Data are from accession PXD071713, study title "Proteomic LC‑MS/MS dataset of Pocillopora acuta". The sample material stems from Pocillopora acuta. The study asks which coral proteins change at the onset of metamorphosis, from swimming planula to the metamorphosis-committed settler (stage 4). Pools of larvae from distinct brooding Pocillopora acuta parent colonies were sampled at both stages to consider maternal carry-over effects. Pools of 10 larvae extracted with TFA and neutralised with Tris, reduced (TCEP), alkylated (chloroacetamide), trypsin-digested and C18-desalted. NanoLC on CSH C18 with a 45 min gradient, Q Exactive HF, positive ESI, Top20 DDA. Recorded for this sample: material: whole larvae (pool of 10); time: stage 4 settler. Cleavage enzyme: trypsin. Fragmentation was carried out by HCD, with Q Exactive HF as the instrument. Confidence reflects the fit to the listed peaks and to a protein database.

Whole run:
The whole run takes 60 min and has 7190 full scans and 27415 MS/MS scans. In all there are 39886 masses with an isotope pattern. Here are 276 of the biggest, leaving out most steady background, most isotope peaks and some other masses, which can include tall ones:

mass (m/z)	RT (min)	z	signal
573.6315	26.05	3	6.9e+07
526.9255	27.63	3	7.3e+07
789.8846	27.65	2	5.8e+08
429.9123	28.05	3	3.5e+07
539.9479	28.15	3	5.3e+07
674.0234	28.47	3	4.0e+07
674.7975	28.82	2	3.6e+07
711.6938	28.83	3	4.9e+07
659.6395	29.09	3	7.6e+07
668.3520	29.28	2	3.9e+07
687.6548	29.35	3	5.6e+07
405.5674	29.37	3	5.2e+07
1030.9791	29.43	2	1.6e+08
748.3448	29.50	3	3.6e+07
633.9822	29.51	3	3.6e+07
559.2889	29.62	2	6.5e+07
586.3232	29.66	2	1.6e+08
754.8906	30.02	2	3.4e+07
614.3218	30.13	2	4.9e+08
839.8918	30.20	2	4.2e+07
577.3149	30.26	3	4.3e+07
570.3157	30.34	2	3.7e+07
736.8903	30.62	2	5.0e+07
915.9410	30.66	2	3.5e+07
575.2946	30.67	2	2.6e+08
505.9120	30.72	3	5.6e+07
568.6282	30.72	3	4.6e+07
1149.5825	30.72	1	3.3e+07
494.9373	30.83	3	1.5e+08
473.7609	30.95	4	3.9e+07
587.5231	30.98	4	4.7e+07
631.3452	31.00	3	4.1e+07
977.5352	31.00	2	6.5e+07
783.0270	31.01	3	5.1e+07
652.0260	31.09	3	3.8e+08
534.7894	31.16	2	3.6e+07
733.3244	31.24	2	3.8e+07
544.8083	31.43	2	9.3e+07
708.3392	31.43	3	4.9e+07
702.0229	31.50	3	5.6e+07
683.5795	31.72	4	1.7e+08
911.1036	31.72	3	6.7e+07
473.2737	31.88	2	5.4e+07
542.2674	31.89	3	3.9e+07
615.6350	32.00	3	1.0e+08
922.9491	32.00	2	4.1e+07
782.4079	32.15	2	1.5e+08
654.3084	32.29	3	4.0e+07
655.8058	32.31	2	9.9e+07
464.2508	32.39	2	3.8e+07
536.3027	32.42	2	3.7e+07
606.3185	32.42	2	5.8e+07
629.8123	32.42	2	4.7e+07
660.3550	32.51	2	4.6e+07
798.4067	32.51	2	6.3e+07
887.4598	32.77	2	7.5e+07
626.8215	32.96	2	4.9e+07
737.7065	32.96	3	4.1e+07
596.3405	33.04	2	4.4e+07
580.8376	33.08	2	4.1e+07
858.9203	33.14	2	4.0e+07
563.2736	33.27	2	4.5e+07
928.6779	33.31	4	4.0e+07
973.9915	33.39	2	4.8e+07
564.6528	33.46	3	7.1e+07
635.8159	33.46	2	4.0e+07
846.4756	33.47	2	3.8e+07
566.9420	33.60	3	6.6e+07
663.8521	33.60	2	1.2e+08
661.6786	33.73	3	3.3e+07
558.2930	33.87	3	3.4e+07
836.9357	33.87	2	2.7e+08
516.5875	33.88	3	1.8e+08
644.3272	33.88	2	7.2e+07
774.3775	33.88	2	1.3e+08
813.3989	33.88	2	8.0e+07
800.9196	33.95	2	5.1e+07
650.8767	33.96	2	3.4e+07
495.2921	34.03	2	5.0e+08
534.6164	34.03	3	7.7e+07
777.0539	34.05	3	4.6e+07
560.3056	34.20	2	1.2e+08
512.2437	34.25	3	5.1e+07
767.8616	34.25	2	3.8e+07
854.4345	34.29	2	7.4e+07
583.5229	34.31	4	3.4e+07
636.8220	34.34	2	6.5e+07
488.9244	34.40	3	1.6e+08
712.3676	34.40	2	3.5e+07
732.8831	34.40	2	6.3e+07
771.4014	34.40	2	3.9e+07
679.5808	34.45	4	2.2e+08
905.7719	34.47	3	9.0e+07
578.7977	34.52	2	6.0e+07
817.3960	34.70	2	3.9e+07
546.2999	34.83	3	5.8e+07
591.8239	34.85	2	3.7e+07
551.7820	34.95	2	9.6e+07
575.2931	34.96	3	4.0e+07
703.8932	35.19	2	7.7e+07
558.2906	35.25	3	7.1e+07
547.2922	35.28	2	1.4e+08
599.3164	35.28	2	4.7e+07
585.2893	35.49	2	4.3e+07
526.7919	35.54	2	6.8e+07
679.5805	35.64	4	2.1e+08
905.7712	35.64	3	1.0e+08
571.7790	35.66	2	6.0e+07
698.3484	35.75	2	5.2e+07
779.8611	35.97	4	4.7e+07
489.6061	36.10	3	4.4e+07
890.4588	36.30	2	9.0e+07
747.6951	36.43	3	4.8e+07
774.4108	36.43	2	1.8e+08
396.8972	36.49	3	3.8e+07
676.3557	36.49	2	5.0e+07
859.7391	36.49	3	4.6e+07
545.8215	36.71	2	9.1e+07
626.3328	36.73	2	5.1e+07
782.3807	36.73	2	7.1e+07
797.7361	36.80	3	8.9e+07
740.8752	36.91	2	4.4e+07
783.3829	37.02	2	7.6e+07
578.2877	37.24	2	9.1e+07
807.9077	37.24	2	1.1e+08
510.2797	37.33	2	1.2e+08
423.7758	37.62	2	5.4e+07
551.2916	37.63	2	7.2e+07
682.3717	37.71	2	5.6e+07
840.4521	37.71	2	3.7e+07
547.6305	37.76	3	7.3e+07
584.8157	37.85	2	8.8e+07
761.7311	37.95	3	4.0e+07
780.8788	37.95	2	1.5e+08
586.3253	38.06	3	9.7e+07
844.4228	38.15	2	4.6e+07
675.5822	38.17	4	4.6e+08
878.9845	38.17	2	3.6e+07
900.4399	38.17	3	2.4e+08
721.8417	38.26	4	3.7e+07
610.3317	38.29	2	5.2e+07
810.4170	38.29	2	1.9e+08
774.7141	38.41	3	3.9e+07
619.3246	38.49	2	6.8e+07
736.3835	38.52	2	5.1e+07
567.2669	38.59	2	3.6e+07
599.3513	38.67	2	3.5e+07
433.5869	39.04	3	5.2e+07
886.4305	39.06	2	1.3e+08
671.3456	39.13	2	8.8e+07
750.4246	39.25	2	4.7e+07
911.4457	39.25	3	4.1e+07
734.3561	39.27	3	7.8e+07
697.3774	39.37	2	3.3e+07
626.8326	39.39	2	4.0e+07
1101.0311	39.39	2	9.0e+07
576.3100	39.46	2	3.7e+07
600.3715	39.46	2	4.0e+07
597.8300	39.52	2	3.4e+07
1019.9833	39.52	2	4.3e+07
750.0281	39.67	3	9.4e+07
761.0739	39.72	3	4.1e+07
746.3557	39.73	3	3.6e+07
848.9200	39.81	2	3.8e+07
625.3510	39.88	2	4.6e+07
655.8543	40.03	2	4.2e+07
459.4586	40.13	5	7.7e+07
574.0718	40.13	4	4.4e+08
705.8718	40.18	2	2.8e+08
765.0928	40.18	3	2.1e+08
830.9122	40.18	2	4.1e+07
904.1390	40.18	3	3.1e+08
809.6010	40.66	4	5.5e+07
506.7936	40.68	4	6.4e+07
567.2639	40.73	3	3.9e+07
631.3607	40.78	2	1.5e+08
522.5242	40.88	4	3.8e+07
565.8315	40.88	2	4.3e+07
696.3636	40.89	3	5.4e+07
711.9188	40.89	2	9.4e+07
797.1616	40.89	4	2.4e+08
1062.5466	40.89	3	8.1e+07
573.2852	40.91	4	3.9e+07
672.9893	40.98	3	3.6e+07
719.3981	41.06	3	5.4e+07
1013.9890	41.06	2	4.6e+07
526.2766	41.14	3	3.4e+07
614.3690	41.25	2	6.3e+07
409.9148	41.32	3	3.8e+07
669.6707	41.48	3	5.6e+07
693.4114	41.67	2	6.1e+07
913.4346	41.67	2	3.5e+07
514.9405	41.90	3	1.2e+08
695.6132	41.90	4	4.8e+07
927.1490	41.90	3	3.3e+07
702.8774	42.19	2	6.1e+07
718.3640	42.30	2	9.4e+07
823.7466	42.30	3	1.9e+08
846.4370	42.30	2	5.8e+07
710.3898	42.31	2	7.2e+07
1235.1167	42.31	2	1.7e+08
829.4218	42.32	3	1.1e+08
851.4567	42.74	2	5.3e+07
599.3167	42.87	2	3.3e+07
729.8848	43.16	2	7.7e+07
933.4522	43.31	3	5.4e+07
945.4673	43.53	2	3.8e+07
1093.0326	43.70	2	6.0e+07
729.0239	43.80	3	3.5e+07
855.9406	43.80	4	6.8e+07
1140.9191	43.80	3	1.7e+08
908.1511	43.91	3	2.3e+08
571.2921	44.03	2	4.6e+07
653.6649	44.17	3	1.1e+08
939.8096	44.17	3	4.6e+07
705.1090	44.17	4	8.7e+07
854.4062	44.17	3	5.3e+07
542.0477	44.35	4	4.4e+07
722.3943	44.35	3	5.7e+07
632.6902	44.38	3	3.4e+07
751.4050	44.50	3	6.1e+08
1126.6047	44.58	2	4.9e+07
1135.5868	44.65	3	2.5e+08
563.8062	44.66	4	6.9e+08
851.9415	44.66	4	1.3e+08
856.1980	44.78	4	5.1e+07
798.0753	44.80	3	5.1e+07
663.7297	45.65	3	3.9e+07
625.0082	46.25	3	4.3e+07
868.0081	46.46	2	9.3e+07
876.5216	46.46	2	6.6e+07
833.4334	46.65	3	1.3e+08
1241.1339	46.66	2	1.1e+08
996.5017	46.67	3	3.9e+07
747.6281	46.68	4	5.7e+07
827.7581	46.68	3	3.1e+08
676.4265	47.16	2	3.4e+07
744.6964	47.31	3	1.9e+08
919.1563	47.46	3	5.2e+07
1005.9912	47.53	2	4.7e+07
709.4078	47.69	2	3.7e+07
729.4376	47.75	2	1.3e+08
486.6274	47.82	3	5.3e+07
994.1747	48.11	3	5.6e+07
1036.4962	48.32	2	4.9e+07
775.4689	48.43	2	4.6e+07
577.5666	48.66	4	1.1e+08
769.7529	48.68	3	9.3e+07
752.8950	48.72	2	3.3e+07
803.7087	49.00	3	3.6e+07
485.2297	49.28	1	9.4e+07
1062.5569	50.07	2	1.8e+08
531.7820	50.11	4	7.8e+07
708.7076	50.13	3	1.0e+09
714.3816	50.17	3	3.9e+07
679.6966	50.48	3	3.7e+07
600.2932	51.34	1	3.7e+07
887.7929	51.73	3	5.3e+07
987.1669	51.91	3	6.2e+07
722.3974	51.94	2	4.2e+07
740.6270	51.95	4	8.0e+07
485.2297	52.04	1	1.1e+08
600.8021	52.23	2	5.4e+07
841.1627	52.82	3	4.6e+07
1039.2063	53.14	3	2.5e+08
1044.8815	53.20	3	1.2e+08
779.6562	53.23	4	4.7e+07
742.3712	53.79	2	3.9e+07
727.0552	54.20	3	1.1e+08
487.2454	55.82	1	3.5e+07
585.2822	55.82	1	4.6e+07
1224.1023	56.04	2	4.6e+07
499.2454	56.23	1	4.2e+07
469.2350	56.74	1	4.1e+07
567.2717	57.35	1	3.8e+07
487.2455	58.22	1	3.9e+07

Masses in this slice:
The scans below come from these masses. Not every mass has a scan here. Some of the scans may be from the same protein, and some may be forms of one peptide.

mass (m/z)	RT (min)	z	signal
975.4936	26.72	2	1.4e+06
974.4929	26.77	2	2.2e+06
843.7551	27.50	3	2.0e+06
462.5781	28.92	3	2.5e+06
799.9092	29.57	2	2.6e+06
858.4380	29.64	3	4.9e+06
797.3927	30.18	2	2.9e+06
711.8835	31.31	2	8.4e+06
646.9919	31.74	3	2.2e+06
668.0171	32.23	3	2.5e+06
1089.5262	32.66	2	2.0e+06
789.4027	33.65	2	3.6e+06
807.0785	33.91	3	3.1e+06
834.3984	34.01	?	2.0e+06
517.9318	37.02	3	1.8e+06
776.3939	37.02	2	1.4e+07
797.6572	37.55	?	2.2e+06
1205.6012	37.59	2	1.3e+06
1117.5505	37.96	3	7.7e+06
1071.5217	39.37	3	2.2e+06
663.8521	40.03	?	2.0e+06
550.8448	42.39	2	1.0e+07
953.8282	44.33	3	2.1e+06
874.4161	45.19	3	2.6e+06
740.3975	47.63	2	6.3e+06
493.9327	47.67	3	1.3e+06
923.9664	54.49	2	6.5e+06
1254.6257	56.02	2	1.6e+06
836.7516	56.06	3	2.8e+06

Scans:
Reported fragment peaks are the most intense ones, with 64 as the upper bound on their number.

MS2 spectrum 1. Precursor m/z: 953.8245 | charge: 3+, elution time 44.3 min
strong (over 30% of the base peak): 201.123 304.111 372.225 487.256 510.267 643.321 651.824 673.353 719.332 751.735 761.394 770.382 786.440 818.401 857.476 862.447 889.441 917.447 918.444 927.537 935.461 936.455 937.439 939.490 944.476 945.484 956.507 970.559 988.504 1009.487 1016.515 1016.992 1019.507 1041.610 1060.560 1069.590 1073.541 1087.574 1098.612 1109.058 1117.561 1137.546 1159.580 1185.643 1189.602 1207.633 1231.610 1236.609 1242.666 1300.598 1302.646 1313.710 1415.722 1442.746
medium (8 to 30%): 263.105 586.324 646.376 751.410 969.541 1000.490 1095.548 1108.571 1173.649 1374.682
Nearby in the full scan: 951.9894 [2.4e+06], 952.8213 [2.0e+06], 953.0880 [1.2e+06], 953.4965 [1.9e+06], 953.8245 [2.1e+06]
Interpreted peaks:
372.225: y4
487.256: y5 +D
586.324: y6 +V
673.353: y7 +S
786.440: y8 +L
857.476: y9 +A
970.559: y10 +L
1041.610: y11 +A
1098.612: y12 +G
1185.643: y13 +S
1242.666: y14 +G
1313.710: y15 +A
1442.746: y16 +E
1109.058: y23(2+)
770.382: b8
917.447: b9 +F
1117.561: b11 +TV
1231.610: b12 +N
1302.646: b13 +A
651.824: b13(2+)
1415.722: b14 +L
944.476: b20(2+)
201.123: y2-NH3
862.447: y19-NH3(2+)
1000.490: b10-H2O
643.321: b13-NH3(2+)
935.461: b20-H2O(2+)
918.444: b9 isotope
ID: GRVGEAAEFTVNALEAGSGALALSVDGPAK picked at isotope +2 (prob. 99%)

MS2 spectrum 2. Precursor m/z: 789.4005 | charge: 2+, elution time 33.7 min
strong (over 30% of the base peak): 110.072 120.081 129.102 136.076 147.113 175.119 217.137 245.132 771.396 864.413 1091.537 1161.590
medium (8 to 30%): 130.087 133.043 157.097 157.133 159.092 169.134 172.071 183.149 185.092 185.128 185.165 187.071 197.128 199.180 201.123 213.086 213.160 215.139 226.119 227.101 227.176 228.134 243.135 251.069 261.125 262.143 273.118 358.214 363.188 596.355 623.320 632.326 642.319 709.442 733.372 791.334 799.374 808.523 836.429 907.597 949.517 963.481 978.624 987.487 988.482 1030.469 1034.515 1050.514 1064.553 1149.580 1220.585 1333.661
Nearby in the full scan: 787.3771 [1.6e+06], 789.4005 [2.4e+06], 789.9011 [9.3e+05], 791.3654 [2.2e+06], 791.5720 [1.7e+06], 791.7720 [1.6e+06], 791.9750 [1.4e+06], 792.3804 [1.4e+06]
Interpreted peaks:
147.113: y1 +K
632.326: y6
733.372: y7 +T
864.413: y8 +M
963.481: y9 +V
1034.515: y10 +A
1091.537: y11 +G
1220.585: y12 +E
1333.661: y13 +I
245.132: b2 +MI
358.214: b3 +I
129.102: y1-H2O
130.087: y1-NH3
217.137: a2
228.134: internal GAV
ID: MIIEGAVMTGDEAIK (prob. 99%)

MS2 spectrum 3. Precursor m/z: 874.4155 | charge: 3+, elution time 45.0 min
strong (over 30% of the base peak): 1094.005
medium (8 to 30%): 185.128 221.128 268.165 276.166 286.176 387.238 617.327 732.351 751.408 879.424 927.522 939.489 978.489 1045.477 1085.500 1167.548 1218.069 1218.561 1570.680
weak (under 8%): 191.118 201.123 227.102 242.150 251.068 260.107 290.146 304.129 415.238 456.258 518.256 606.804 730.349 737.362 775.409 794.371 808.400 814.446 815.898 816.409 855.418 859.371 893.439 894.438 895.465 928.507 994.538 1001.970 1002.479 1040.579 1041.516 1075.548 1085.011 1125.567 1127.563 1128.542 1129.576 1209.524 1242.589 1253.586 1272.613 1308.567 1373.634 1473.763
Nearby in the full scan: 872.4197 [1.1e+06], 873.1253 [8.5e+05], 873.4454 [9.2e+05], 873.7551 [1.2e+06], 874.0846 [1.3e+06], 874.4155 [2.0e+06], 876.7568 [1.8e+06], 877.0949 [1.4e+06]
Interpreted peaks:
290.146: y2 +DR
518.256: y4 +VE
732.351: y6 +DV
879.424: y7 +F
978.489: y8 +V
1125.567: y9 +F
1272.613: y10 +F
815.898: y13(2+) +SRD
1045.477: y17(2+)
1094.005: y18(2+) +P
1167.548: y19(2+) +F
1218.069: y20(2+) +T
1253.586: y21(2+) +A
185.128: b2 +LA
286.176: b3 +T
617.327: b6 +FPS
1001.970: b17(2+)
1085.011: y18-H2O(2+)
1085.500: y18-NH3(2+)
268.165: b3-H2O
415.238: b4-H2O
1002.479: b17(2+) isotope
1218.561: y20(2+) isotope
ID: LATFPSNEESRDFFVFDVVEDR picked at isotope +2 (prob. 99%)

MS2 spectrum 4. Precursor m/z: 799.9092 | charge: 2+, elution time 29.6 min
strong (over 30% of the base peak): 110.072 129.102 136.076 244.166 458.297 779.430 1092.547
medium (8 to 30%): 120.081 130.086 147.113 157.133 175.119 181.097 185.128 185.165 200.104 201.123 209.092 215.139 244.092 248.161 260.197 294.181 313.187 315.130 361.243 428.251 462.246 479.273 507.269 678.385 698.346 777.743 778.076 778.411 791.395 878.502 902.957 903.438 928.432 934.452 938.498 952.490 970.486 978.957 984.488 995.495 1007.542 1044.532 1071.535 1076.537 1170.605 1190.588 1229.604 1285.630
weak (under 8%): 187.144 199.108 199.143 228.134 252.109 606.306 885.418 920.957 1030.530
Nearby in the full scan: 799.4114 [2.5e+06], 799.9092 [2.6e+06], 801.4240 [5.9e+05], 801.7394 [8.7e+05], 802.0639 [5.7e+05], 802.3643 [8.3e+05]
Interpreted peaks:
147.113: y1 +K
260.197: y2 +L
361.243: y3 +T
458.297: y4 +P
678.385: y6 +GY
779.430: y7 +T
878.502: y8 +V
1007.542: y9 +E
1170.605: y10 +Y
1285.630: y11 +D
185.128: b2 +LA
313.187: b3 +Q
129.102: y1-H2O
130.086: y1-NH3
698.346: y12-H2O(2+)
157.133: a2
315.130: internal AQD
136.076: Y immonium
ID: LAQDYEVTGYPTLK picked at isotope +1 (prob. 90%)

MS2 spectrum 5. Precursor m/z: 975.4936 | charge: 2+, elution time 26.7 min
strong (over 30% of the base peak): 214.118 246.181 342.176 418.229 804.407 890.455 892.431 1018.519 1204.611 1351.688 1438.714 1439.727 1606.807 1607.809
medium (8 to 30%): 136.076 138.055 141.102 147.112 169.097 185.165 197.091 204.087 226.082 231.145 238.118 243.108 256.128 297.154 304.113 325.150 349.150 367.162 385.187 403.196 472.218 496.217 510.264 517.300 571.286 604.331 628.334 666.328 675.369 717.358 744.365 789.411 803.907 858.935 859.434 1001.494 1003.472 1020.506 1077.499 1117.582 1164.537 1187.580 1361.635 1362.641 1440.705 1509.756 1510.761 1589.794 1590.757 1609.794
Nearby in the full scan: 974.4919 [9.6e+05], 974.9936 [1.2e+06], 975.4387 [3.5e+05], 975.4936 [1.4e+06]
Interpreted peaks:
147.112: y1 +K
246.181: y2 +V
418.229: y4 +GD
517.300: y5 +V
604.331: y6 +S
675.369: y7 +A
789.411: y8 +N
890.455: y9 +T
1018.519: y10 +Q
1117.582: y11 +V
1204.611: y12 +S
1351.688: y13 +F
1438.714: y14 +S
1509.756: y15 +A
1606.807: y16 +P
803.907: y16(2+)
214.118: b2 +VN
342.176: b3 +Q
510.264: b5 +PA
744.365: b7 +SF
1001.494: y10-NH3
1187.580: y12-NH3
1589.794: y16-NH3
858.935: y17-H2O(2+)
859.434: y17-NH3(2+)
197.091: b2-NH3
325.150: b3-NH3
141.102: internal PA-CO
169.097: internal PA
238.118: internal PAS-H2O
243.108: internal NQ
256.128: internal PAS
297.154: internal QPA
403.196: internal PASF
804.407: y16(2+) isotope
1439.727: y14 isotope
1510.761: y15 isotope
1607.809: y16 isotope
ID: VNQPASFSVQTNASVGDVK picked at isotope +2 (prob. 99%)

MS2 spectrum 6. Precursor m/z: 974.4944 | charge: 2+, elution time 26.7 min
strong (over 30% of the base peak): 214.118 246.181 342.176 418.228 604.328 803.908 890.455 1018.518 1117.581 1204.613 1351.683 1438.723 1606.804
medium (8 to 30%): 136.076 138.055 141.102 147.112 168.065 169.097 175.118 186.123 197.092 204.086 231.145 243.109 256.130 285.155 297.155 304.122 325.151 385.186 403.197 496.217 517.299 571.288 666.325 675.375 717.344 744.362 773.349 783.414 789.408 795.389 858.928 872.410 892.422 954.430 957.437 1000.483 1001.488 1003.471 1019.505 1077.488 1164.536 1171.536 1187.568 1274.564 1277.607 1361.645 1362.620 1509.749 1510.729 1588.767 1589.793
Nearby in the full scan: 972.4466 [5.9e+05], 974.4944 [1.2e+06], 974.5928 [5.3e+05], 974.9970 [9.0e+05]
Interpreted peaks:
147.112: y1 +K
246.181: y2 +V
418.228: y4 +GD
517.299: y5 +V
604.328: y6 +S
789.408: y8 +NA
890.455: y9 +T
1018.518: y10 +Q
1117.581: y11 +V
1204.613: y12 +S
1351.683: y13 +F
1438.723: y14 +S
1509.749: y15 +A
1606.804: y16 +P
803.908: y16(2+)
214.118: b2 +VN
342.176: b3 +Q
744.362: b7
1001.488: y10-NH3
795.389: y16-NH3(2+)
858.928: y17-H2O(2+)
197.092: b2-NH3
325.151: b3-NH3
186.123: a2
141.102: internal PA-CO
169.097: internal PA
243.109: internal NQ
256.130: internal PAS
297.155: internal QPA
403.197: internal PASF
ID: VNQPASFSVQTNASVGDVK (prob. 99%)

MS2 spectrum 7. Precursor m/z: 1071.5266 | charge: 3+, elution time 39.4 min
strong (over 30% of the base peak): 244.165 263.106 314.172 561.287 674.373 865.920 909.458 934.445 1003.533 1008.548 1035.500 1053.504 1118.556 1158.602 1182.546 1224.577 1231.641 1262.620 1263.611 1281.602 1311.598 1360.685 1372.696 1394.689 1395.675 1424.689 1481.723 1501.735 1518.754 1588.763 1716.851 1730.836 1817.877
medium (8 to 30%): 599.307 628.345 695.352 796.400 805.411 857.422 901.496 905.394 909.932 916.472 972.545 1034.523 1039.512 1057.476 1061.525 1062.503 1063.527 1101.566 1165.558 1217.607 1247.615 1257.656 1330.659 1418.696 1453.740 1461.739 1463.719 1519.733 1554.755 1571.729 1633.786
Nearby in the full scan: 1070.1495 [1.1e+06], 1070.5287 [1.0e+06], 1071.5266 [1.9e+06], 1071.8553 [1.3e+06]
Interpreted peaks:
244.165: y2 +PK
561.287: y5 +ETS
674.373: y6 +I
1003.533: y9 +SEI
1118.556: y10 +D
1231.641: y11 +L
1360.685: y12 +E
1461.739: y13 +T
1518.754: y14 +G
1633.786: y15 +D
1730.836: y16 +P
865.920: y16(2+)
1817.877: y17 +S
805.411: b7
934.445: b8 +E
1035.500: b9 +T
1182.546: b10 +M(+15.99)
1281.602: b11 +V
1394.689: b12 +I
1481.723: b13 +S
314.172: y3-NH3
1501.735: y14-NH3
1217.607: b11-CH4SO
1463.719: b13-H2O
ID: GYKIDDLETM(+15.99)VISPDGTELDSEIIETSPK picked at isotope +1 (prob. 99%)

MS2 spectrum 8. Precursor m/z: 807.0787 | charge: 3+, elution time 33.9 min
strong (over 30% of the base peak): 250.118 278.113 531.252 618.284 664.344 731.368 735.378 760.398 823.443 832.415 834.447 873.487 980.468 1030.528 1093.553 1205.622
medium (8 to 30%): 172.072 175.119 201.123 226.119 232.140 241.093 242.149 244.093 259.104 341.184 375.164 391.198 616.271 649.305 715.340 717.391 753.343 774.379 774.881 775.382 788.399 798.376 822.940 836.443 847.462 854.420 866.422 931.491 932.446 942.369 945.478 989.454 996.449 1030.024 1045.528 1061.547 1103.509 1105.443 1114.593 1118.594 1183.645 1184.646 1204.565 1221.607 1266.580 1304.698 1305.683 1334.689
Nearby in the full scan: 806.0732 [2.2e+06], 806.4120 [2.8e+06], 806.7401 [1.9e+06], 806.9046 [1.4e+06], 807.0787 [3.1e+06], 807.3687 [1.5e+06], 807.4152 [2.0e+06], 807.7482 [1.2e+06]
Interpreted peaks:
175.119: y1 +R
232.140: y2 +G
531.252: y5 +PSD
618.284: y6 +S
731.368: y7 +I
832.415: y8 +T
931.491: y9 +V
1045.528: y10 +N
980.468: y19(2+)
760.398: b7
873.487: b8 +I
1114.593: b11 +PGS
375.164: internal PYN
616.271: internal PGSPYN
ID: IKFAGQDIPGSPYNVTISPSDGR (prob. 99%)

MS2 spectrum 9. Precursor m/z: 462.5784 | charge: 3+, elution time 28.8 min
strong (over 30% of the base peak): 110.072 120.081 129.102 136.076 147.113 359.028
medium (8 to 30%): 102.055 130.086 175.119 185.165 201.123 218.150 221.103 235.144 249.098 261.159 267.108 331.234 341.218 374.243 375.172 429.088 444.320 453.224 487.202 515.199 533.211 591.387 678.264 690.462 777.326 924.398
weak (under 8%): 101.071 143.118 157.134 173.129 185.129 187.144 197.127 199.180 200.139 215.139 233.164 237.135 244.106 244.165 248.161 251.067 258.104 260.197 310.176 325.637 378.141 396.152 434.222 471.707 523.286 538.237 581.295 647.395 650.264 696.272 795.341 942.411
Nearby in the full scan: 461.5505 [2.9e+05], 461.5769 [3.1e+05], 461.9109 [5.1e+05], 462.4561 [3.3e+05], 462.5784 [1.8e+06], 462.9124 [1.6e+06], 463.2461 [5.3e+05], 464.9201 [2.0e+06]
Interpreted peaks:
147.113: y1 +K
218.150: y2 +A
331.234: y3 +L
444.320: y4 +L
591.387: y5 +F
267.108: b2 +EH
396.152: b3 +E
533.211: b4 +H
696.272: b5 +Y
795.341: b6 +V
942.411: b7 +F
471.707: b7(2+)
129.102: y1-H2O
130.086: y1-NH3
200.139: y2-H2O
201.123: y2-NH3
249.098: b2-H2O
378.141: b3-H2O
515.199: b4-H2O
258.104: b4-H2O(2+)
678.264: b5-H2O
777.326: b6-H2O
924.398: b7-H2O
102.055: a1
157.134: internal LA-CO
185.129: internal LA
233.164: internal FL-CO
261.159: internal FL
374.243: internal FLL
110.072: H immonium
120.081: F immonium
136.076: Y immonium
ID: EHEHYVFLLAK (prob. 99%)

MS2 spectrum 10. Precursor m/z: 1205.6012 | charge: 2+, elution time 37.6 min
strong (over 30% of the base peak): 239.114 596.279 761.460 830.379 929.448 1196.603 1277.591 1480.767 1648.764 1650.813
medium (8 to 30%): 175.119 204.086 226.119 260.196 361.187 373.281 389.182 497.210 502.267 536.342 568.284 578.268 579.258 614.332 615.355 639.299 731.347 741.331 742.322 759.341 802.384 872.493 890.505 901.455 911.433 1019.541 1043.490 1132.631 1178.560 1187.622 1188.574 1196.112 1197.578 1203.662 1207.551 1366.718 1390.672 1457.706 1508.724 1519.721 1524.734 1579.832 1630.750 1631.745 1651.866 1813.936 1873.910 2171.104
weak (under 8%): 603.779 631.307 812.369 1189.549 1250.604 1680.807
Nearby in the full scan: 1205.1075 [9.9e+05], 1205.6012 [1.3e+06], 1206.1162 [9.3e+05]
Interpreted peaks:
260.196: y2 +LK
373.281: y3 +I
536.342: y4 +Y
761.460: y7 +PGA
890.505: y8 +E
1019.541: y9 +E
1132.631: y10 +L
1203.662: y11 +A
1366.718: y12 +Y
1480.767: y13 +N
1579.832: y14 +V
1813.936: y16 +YA
2171.104: y20
239.114: b2 +HT
497.210: b5 +GSN
596.279: b6 +V
759.341: b7 +Y
830.379: b8 +A
929.448: b9 +V
1043.490: b10 +N
603.779: b11(2+) +Y
1277.591: b12 +A
639.299: b12(2+)
1390.672: b13 +L
1519.721: b14 +E
1648.764: b15 +E
872.493: y8-H2O
578.268: b6-H2O
579.258: b6-NH3
741.331: b7-H2O
742.322: b7-NH3
812.369: b8-H2O
911.433: b9-H2O
1630.750: b15-H2O
1631.745: b15-NH3
568.284: a6
731.347: a7
802.384: a8
901.455: a9
1196.112: parent-H2O(2+)
1196.603: parent-NH3(2+)
226.119: internal PGA
389.182: internal PGAY
502.267: internal PGAYI
ID: HTGSNVYAVNYALEEPGAYILK picked at isotope +1 (prob. 99%)

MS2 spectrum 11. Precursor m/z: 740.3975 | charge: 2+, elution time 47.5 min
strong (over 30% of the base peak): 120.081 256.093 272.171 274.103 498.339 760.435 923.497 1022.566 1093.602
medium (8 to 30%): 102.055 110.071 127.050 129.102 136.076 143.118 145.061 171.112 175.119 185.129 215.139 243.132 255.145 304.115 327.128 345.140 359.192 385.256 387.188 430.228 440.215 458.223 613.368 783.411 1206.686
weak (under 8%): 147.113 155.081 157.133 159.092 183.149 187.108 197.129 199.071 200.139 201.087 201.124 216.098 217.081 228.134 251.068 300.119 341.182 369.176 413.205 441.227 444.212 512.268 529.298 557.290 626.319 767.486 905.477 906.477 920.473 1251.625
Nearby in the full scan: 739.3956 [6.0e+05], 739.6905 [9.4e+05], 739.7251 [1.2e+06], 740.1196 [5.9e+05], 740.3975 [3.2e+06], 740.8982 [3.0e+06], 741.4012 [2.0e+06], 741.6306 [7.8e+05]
Interpreted peaks:
175.119: y1 +R
272.171: y2 +P
385.256: y3 +I
498.339: y4 +L
613.368: y5 +D
760.435: y6 +F
923.497: y7 +Y
1022.566: y8 +V
1093.602: y9 +A
1206.686: y10 +I
145.061: b2 +GS
274.103: b3 +E
387.188: b4 +I
458.223: b5 +A
557.290: b6 +V
255.145: y2-NH3
906.477: y7-NH3
127.050: b2-H2O
256.093: b3-H2O
369.176: b4-H2O
440.215: b5-H2O
359.192: a4
430.228: a5
529.298: a6
143.118: internal AV-CO
157.133: internal IA-CO
171.112: internal AV
185.129: internal IA
199.071: internal SE-H2O
215.139: internal EI-CO
217.081: internal SE
243.132: internal EI
102.055: E immonium
120.081: F immonium
136.076: Y immonium
ID: GSEIAVYFDLIPR (prob. 99%)

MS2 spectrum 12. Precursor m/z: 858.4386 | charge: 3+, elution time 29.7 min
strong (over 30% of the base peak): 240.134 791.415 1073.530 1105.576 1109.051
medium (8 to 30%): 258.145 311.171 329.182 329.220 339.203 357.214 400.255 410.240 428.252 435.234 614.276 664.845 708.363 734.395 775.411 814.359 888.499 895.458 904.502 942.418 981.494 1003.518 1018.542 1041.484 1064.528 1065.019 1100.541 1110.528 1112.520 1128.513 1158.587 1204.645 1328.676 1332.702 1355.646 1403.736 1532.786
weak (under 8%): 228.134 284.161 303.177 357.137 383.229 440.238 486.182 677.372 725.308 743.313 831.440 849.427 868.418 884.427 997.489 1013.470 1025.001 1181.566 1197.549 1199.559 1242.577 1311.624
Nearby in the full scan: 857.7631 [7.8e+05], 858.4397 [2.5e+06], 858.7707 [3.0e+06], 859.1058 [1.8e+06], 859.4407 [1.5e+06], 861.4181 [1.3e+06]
Interpreted peaks:
677.372: y6
734.395: y7 +G
791.415: y8 +G
904.502: y9 +L
1018.542: y10 +N
1105.576: y11 +S
1204.645: y12 +V
1332.702: y13 +Q
1403.736: y14 +A
1532.786: y15 +E
895.458: y17(2+) +EK
981.494: y19(2+) +GD
1025.001: y20(2+) +S
1073.530: y21(2+) +P
1109.051: y22(2+) +A
1158.587: y23(2+) +V
258.145: b3 +ASV
357.214: b4 +V
428.252: b5 +A
1064.528: y21-H2O(2+)
1065.019: y21-NH3(2+)
1100.541: y22-NH3(2+)
240.134: b3-H2O
339.203: b4-H2O
410.240: b5-H2O
329.220: a4
400.255: a5
228.134: internal QV
311.171: internal KEA-H2O
329.182: internal KEA
486.182: internal PSGDE
614.276: internal PSGDEK
ID: ASVVAPSGDEKEAQVSNLGGGNFAIR (prob. 99%)

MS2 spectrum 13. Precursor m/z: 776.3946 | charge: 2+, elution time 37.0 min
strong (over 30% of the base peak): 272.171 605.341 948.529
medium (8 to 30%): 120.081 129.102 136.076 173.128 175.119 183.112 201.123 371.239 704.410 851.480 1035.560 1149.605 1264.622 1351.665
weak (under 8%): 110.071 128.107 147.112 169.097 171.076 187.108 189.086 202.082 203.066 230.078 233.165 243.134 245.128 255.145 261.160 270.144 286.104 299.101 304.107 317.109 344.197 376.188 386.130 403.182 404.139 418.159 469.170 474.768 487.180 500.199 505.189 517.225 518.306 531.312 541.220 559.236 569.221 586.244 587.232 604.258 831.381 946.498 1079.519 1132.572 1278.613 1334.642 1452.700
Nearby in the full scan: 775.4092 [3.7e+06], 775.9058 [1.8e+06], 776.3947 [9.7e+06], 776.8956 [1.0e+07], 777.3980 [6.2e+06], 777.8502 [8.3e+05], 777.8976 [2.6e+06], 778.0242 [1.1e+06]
Interpreted peaks:
175.119: y1 +R
272.171: y2 +P
371.239: y3 +V
518.306: y4 +F
605.341: y5 +S
704.410: y6 +V
851.480: y7 +F
948.529: y8 +P
474.768: y8(2+)
1035.560: y9 +S
1149.605: y10 +N
1264.622: y11 +D
1351.665: y12 +S
1452.700: y13 +T
201.123: b2 +VT
403.182: b4 +SD
517.225: b5 +N
604.258: b6 +S
255.145: y2-NH3
1132.572: y10-NH3
1334.642: y12-NH3
183.112: b2-H2O
270.144: b3-H2O
500.199: b5-NH3
586.244: b6-H2O
587.232: b6-NH3
173.128: a2
169.097: internal VS-H2O
171.076: internal TS-H2O
187.108: internal VS
189.086: internal TS
202.082: internal NS
203.066: internal SD
230.078: internal DN
245.128: internal PF
299.101: internal SDN-H2O
317.109: internal SDN
344.197: internal PFV
404.139: internal SDNS
418.159: internal TSDN
120.081: F immonium
ID: VTSDNSPFVSFVPR (prob. 99%)

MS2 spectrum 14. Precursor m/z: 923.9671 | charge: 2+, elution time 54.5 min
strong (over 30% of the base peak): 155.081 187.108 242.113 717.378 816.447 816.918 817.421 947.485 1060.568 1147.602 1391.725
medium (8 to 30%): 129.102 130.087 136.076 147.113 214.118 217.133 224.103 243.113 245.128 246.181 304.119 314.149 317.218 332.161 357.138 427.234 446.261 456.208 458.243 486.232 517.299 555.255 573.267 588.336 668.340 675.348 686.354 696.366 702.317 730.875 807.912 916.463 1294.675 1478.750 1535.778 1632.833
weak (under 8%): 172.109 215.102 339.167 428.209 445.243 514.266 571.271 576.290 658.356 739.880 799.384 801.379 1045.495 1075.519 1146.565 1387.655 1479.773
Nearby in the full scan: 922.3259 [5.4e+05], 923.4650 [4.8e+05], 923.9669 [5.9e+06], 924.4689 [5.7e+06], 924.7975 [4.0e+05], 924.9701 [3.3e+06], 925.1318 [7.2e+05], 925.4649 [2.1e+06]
Interpreted peaks:
147.113: y1 +K
246.181: y2 +V
317.218: y3 +A
446.261: y4 +E
517.299: y5 +A
588.336: y6 +A
717.378: y7 +E
816.447: y8 +V
947.485: y9 +M
1060.568: y10 +I
1147.602: y11 +S
1294.675: y12 +F
1391.725: y13 +P
696.366: y13(2+)
1478.750: y14 +S
739.880: y14(2+)
1535.778: y15 +G
1632.833: y16 +P
816.918: y16(2+)
215.102: b2 +DV
456.208: b5 +PGS
129.102: y1-H2O
130.087: y1-NH3
730.875: y14-H2O(2+)
807.912: y16-H2O(2+)
187.108: a2
155.081: internal PG
217.133: internal PF-CO
224.103: internal PGS-H2O
242.113: internal PGS
245.128: internal PF
314.149: internal SPF-H2O
332.161: internal SPF
339.167: internal PGSP
445.243: internal PFSI
486.232: internal PGSPF
573.267: internal PGSPFS
675.348: internal PFSIMV
817.421: y16(2+) isotope
ID: DVPGSPFSIMVEAAEAVK (prob. 99%)

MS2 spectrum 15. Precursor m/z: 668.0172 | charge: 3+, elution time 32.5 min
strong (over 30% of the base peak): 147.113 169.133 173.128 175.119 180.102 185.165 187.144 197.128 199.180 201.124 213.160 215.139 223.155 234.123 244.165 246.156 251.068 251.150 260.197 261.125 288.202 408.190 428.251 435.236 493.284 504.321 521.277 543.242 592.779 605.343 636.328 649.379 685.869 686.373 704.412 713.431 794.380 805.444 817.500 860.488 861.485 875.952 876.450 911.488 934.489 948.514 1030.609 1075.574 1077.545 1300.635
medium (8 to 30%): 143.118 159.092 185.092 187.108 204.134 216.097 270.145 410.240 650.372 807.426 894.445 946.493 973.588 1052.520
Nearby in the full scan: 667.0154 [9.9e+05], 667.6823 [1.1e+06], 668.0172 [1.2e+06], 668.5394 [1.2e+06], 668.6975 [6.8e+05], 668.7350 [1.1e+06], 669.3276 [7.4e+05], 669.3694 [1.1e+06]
Interpreted peaks:
175.119: y1 +R
435.236: y3 +PY
605.343: y5 +AV
704.412: y6 +V
817.500: y7 +I
973.588: y9 +GV
1030.609: y10 +G
875.952: y16(2+)
251.150: b2 +HL
543.242: b10(2+)
592.779: b11(2+) +V
223.155: a2
876.450: y16(2+) isotope
ID: HLFTYGDHGGVIVAVPYR picked at isotope +1 (prob. 99%)

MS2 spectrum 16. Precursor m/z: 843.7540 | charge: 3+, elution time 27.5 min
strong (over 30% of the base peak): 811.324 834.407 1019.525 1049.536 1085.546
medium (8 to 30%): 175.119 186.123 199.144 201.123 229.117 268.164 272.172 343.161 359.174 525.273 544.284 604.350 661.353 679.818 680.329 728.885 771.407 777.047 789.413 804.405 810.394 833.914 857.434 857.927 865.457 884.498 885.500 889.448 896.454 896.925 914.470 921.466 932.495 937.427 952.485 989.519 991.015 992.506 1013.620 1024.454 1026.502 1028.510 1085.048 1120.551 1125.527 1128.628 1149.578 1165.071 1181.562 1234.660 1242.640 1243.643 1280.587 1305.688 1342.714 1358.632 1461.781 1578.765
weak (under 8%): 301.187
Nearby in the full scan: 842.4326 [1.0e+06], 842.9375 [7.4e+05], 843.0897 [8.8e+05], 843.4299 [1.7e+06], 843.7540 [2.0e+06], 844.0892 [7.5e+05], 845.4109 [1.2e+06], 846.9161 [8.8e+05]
Interpreted peaks:
175.119: y1 +R
604.350: y5
865.457: y7 +NF
952.485: y8 +S
1049.536: y9 +P
525.273: y9(2+)
1234.660: y11 +GK
1305.688: y12 +A
1461.781: y14 +GV
857.434: y16(2+) +HD
991.015: y19(2+) +PGL
1019.525: y20(2+) +G
1085.048: y21(2+) +M
1165.071: y22(2+) +C(+57.02)
777.047: y22(3+)
199.144: b2 +VV
359.174: b3 +C(+57.02)
268.164: internal PGL
343.161: internal DGVA
1085.546: y21(2+) isotope
ID: VVC(+57.02)MGPGLHDGVAGKPSNFTINTR picked at isotope +2 (prob. 99%)

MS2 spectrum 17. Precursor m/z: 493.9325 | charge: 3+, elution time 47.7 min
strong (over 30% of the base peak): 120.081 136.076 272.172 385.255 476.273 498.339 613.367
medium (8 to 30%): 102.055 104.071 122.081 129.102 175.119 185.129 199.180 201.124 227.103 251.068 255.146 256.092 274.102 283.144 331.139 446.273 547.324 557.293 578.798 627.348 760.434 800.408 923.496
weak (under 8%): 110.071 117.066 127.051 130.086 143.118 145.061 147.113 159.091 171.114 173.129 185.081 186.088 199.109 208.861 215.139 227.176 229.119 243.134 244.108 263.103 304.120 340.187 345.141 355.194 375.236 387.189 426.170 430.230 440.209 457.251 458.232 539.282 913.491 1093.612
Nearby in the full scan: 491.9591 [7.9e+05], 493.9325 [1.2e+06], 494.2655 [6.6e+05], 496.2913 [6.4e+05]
The same neutral mass as scan 11, at another charge and at about the same time. The peaks in common include scan 11's y1, y2, y3, y4, y5, y6, y7 and y9.
Interpreted peaks:
175.119: y1 +R
272.172: y2 +P
385.255: y3 +I
498.339: y4 +L
613.367: y5 +D
760.434: y6 +F
923.496: y7 +Y
1093.612: y9 +AV
145.061: b2 +GS
274.102: b3 +E
387.189: b4 +I
557.293: b6 +AV
255.146: y2-NH3
127.051: b2-H2O
256.092: b3-H2O
440.209: b5-H2O
539.282: b6-H2O
117.066: a2
143.118: internal AV-CO
171.114: internal AV
185.129: internal IA
199.180: internal LI-CO
201.124: internal DL-CO
215.139: internal EI-CO
227.176: internal LI
229.119: internal DL
243.134: internal EI
263.103: internal FD
102.055: E immonium
120.081: F immonium
136.076: Y immonium
ID: GSEIAVYFDLIPR (prob. 99%)

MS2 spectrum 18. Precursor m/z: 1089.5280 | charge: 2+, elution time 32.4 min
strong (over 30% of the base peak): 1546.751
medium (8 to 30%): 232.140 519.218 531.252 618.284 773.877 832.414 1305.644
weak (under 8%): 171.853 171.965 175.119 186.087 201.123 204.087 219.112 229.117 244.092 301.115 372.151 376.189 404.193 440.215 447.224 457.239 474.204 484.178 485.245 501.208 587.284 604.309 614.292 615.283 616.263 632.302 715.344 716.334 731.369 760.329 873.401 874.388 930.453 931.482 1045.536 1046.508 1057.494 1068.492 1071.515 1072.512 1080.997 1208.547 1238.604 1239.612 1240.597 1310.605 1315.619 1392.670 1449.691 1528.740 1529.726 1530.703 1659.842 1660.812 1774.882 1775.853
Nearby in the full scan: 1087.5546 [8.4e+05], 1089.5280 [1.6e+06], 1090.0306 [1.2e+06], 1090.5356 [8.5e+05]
Compared with scan 8, the neutral mass is about 241.17 Da lighter. The peaks in common include scan 8's y1, y2, y5, y6, y7, y8, y9 and y10. Moved by the same mass: scan 8's b7 to 519.218 (b5 here), b8 to 632.302 (b6 here), b11 to 873.401 (b9 here).
Interpreted peaks:
175.119: y1 +R
232.140: y2 +G
531.252: y5 +PSD
618.284: y6 +S
731.369: y7 +I
832.414: y8 +T
931.482: y9 +V
1045.536: y10 +N
1305.644: y12 +PY
1392.670: y13 +S
1449.691: y14 +G
1546.751: y15 +P
773.877: y15(2+)
1659.842: y16 +I
219.112: b2 +FA
404.193: b4 +GQ
519.218: b5 +D
632.302: b6 +I
873.401: b9 +PGS
1528.740: y15-H2O
1529.726: y15-NH3
501.208: b5-H2O
614.292: b6-H2O
615.283: b6-NH3
604.309: a6
186.087: internal GQ
201.123: internal VT
229.117: internal DI
244.092: internal QD
301.115: internal GQD
372.151: internal AGQD
ID: FAGQDIPGSPYNVTISPSDGR (prob. 99%)

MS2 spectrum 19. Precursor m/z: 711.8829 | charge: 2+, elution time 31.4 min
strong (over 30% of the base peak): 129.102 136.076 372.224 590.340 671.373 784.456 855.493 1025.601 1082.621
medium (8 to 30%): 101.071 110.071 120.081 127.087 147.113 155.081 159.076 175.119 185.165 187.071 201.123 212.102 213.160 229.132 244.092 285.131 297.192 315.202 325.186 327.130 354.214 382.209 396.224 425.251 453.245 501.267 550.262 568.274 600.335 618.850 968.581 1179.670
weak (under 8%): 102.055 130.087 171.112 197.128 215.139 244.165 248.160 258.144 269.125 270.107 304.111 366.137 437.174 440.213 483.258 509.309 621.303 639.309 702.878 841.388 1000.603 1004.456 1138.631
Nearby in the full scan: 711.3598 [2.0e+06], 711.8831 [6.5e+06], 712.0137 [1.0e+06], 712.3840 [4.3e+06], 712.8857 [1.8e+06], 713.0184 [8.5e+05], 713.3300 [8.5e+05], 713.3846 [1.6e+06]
Interpreted peaks:
147.113: y1 +K
315.202: y3 +PA
372.224: y4 +G
501.267: y5 +E
600.335: y6 +V
671.373: y7 +A
784.456: y8 +I
855.493: y9 +A
968.581: y10 +L
1025.601: y11 +G
1082.621: y12 +G
1179.670: y13 +P
590.340: y13(2+)
618.850: y14(2+) +G
187.071: b2 +DA
244.092: b3 +G
568.274: b7
639.309: b8 +A
129.102: y1-H2O
130.087: y1-NH3
201.123: y2-NH3
297.192: y3-H2O
354.214: y4-H2O
483.258: y5-H2O
437.174: b6-H2O
550.262: b7-H2O
621.303: b8-H2O
159.076: a2
702.878: parent-H2O(2+)
127.087: internal GP-CO
155.081: internal GP
171.112: internal GL
212.102: internal GPG
269.125: internal GPGG
325.186: internal PGGL
396.224: internal PGGLA
509.309: internal PGGLAI
102.055: E immonium
ID: DAGPGGLAIAVEGPAK (prob. 99%)

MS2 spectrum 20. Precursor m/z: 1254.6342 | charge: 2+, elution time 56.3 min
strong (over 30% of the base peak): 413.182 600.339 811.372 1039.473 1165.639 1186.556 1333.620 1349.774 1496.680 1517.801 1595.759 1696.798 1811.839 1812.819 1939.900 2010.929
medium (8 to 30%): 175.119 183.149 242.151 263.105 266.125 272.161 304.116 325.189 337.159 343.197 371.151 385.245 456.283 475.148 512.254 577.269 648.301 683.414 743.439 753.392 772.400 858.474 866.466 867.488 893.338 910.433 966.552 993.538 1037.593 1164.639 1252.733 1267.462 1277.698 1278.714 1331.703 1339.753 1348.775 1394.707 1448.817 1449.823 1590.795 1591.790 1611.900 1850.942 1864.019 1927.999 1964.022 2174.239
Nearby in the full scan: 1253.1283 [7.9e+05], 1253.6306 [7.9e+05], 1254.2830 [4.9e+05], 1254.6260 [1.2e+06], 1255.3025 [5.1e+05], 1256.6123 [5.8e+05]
Interpreted peaks:
175.119: y1 +R
577.269: y6
648.301: y7 +A
811.372: y8 +Y
910.433: y9 +V
1039.473: y10 +E
1186.556: y11 +F
1333.620: y12 +F
1496.680: y13 +Y
1595.759: y14 +V
1696.798: y15 +T
1811.839: y16 +D
1939.900: y17 +Q
2010.929: y18 +A
385.245: b4
242.151: internal GLA
272.161: internal LTG
343.197: internal TGLA
ID: LLTGLAQDTVYFFEVYANSGSGR (prob. 90%)

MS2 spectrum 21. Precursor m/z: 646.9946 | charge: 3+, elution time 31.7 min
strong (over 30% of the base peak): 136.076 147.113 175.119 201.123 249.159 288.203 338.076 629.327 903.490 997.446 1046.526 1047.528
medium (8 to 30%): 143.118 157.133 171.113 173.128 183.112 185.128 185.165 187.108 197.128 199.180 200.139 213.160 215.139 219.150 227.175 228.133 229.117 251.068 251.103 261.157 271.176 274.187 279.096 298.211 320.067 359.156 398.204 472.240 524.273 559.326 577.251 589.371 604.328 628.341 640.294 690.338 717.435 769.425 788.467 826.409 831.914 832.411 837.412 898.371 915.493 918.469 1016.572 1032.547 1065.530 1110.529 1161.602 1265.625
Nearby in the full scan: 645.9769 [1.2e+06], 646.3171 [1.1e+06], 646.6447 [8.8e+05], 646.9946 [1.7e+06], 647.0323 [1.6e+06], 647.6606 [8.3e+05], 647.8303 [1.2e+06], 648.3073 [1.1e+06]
Interpreted peaks:
147.113: y1 +K
261.157: y2 +N
690.338: y6
837.412: y7 +F
1265.625: y11
831.914: y15(2+)
559.326: b5
359.156: y3-NH3
918.469: y8-H2O
249.159: a2
398.204: internal PGKD
136.076: Y immonium
832.411: y15(2+) isotope
ID: YIPGKDPTMVFLNSDNK (prob. 99%)

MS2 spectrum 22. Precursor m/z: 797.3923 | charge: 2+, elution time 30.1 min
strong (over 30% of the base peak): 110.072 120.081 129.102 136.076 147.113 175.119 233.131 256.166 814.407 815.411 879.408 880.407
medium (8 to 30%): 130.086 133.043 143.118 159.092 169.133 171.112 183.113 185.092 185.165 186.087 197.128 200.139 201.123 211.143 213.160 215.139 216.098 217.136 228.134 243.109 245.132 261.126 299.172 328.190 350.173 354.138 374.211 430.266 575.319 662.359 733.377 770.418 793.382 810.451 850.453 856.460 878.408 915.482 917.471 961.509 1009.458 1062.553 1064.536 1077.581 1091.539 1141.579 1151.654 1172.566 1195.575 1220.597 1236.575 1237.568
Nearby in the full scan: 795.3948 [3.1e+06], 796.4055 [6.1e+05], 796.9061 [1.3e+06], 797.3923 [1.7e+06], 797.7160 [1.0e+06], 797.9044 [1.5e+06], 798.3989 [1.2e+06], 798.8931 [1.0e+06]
Against scan 2, the neutral mass is about 15.98 Da heavier. Recurring here: that scan's b2, y1 and y7. Shifted by that mass: scan 2's y8 to 880.407, y12 to 1236.575.
Interpreted peaks:
147.113: y1 +K
733.377: y7
880.407: y8 +M(+15.99)
1236.575: y12
245.132: b2 +MI
129.102: y1-H2O
130.086: y1-NH3
915.482: y9-CH4SO
217.136: a2
1237.568: y12 isotope
ID: MIIEGAVM(+15.99)TGDEAIK (prob. 70%); M(+15.99)IIEGAVMTGDEAIK (prob. 20%)
The fragments leave the site open.

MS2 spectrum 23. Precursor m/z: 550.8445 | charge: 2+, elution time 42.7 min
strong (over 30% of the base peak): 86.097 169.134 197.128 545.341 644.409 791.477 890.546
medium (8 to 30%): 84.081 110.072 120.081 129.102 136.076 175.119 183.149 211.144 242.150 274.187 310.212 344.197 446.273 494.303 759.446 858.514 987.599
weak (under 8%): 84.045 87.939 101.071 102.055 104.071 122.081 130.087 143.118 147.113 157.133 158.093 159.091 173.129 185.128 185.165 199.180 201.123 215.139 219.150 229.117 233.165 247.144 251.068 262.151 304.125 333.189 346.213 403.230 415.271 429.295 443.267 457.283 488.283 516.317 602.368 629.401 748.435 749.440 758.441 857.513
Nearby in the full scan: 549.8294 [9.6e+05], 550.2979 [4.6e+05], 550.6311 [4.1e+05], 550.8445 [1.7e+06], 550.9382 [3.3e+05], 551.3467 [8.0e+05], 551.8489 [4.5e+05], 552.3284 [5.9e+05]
Interpreted peaks:
175.119: y1 +R
262.151: y2 +S
333.189: y3 +A
446.273: y4 +L
545.341: y5 +V
644.409: y6 +V
791.477: y7 +F
890.546: y8 +V
987.599: y9 +P
494.303: y9(2+)
211.144: b2 +LP
310.212: b3 +V
457.283: b4 +F
158.093: y1-NH3
183.149: a2
157.133: internal LA-CO
169.134: internal PV-CO
185.128: internal LA
197.128: internal PV
219.150: internal VF-CO
247.144: internal VF
344.197: internal PVF
346.213: internal VFV
443.267: internal PVFV
86.097: L/I immonium
120.081: F immonium
ID: LPVFVVLASR (prob. 99%)

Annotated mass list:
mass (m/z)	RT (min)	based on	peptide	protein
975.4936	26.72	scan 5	VNQPASFSVQTNASVGDVK picked at isotope +2	Calponin-homology (CH) domain-containing protein (A0AAU9WHX4)
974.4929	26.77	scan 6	VNQPASFSVQTNASVGDVK	Calponin-homology (CH) domain-containing protein (A0AAU9WHX4)
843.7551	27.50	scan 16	VVC(+57.02)MGPGLHDGVAGKPSNFTINTR picked at isotope +2	Calponin-homology (CH) domain-containing protein (A0AAU9WHX4)
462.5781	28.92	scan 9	EHEHYVFLLAK	Sortilin-related receptor (A0AAU9WHT0)
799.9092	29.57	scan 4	LAQDYEVTGYPTLK picked at isotope +1	Protein disulfide-isomerase (A0A3M6TC53)
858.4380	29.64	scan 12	ASVVAPSGDEKEAQVSNLGGGNFAIR	Calponin-homology (CH) domain-containing protein (A0AAU9WHX4)
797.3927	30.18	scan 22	MIIEGAVM(+15.99)TGDEAIK (site uncertain)	Sortilin-related receptor (A0AAU9WHT0)
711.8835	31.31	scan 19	DAGPGGLAIAVEGPAK	Calponin-homology (CH) domain-containing protein (A0AAU9WHX4)
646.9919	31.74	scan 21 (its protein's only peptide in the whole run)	YIPGKDPTMVFLNSDNK	Selenoprotein F/M domain-containing protein (A0A3M6U2M6) (rests on one peptide)
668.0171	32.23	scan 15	HLFTYGDHGGVIVAVPYR picked at isotope +1	Sortilin-related receptor (A0AAU9WHT0)
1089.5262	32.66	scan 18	FAGQDIPGSPYNVTISPSDGR	Calponin-homology (CH) domain-containing protein (A0AAU9WHX4)
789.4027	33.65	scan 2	MIIEGAVMTGDEAIK	Sortilin-related receptor (A0AAU9WHT0)
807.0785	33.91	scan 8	IKFAGQDIPGSPYNVTISPSDGR	Calponin-homology (CH) domain-containing protein (A0AAU9WHX4)
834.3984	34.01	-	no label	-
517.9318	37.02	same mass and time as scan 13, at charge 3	VTSDNSPFVSFVPR	Calponin-homology (CH) domain-containing protein (A0AAU9WHX4)
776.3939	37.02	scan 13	VTSDNSPFVSFVPR	Calponin-homology (CH) domain-containing protein (A0AAU9WHX4)
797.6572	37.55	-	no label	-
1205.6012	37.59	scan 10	HTGSNVYAVNYALEEPGAYILK picked at isotope +1	Calponin-homology (CH) domain-containing protein (A0AAU9WHX4)
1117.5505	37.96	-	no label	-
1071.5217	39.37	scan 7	GYKIDDLETM(+15.99)VISPDGTELDSEIIETSPK picked at isotope +1	Calponin-homology (CH) domain-containing protein (A0AAU9WHX4)
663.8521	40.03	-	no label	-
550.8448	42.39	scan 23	LPVFVVLASR	Sortilin-related receptor (A0AAU9WHT0)
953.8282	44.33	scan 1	GRVGEAAEFTVNALEAGSGALALSVDGPAK picked at isotope +2	Calponin-homology (CH) domain-containing protein (A0AAU9WHX4)
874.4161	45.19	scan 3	LATFPSNEESRDFFVFDVVEDR picked at isotope +2	Sortilin-related receptor (A0AAU9WHT0)
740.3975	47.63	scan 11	GSEIAVYFDLIPR	Sortilin-related receptor (A0AAU9WHT0)
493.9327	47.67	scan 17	GSEIAVYFDLIPR	Sortilin-related receptor (A0AAU9WHT0)
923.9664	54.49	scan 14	DVPGSPFSIMVEAAEAVK	Calponin-homology (CH) domain-containing protein (A0AAU9WHX4)
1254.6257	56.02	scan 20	LLTGLAQDTVYFFEVYANSGSGR	Sortilin-related receptor (A0AAU9WHT0)
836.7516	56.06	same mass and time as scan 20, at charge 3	LLTGLAQDTVYFFEVYANSGSGR	Sortilin-related receptor (A0AAU9WHT0)

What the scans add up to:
- Scans 1, 5, 6, 7, 8, 10, 12, 13, 14, 16, 18 and 19: 11 peptides of Calponin-homology (CH) domain-containing protein (PMEA_00004799, A0AAU9WHX4, Pocillopora meandrina). These scans cover residues 2327-2344, 2387-2400, 2526-2549, 2666-2694, 2766-2781, 2849-2893, 2942-2971, 3000-3022 and 3080-3101 of its 3118 residues.
- Scans 2, 3, 9, 11, 15, 17, 20, 22 and 23: 7 peptides of Sortilin-related receptor (PMEA_00004050, A0AAU9WHT0, Pocillopora meandrina). These scans cover residues 480-490, 704-725, 904-921, 961-970, 1455-1477, 1797-1811 and 1841-1853 of its 2007 residues.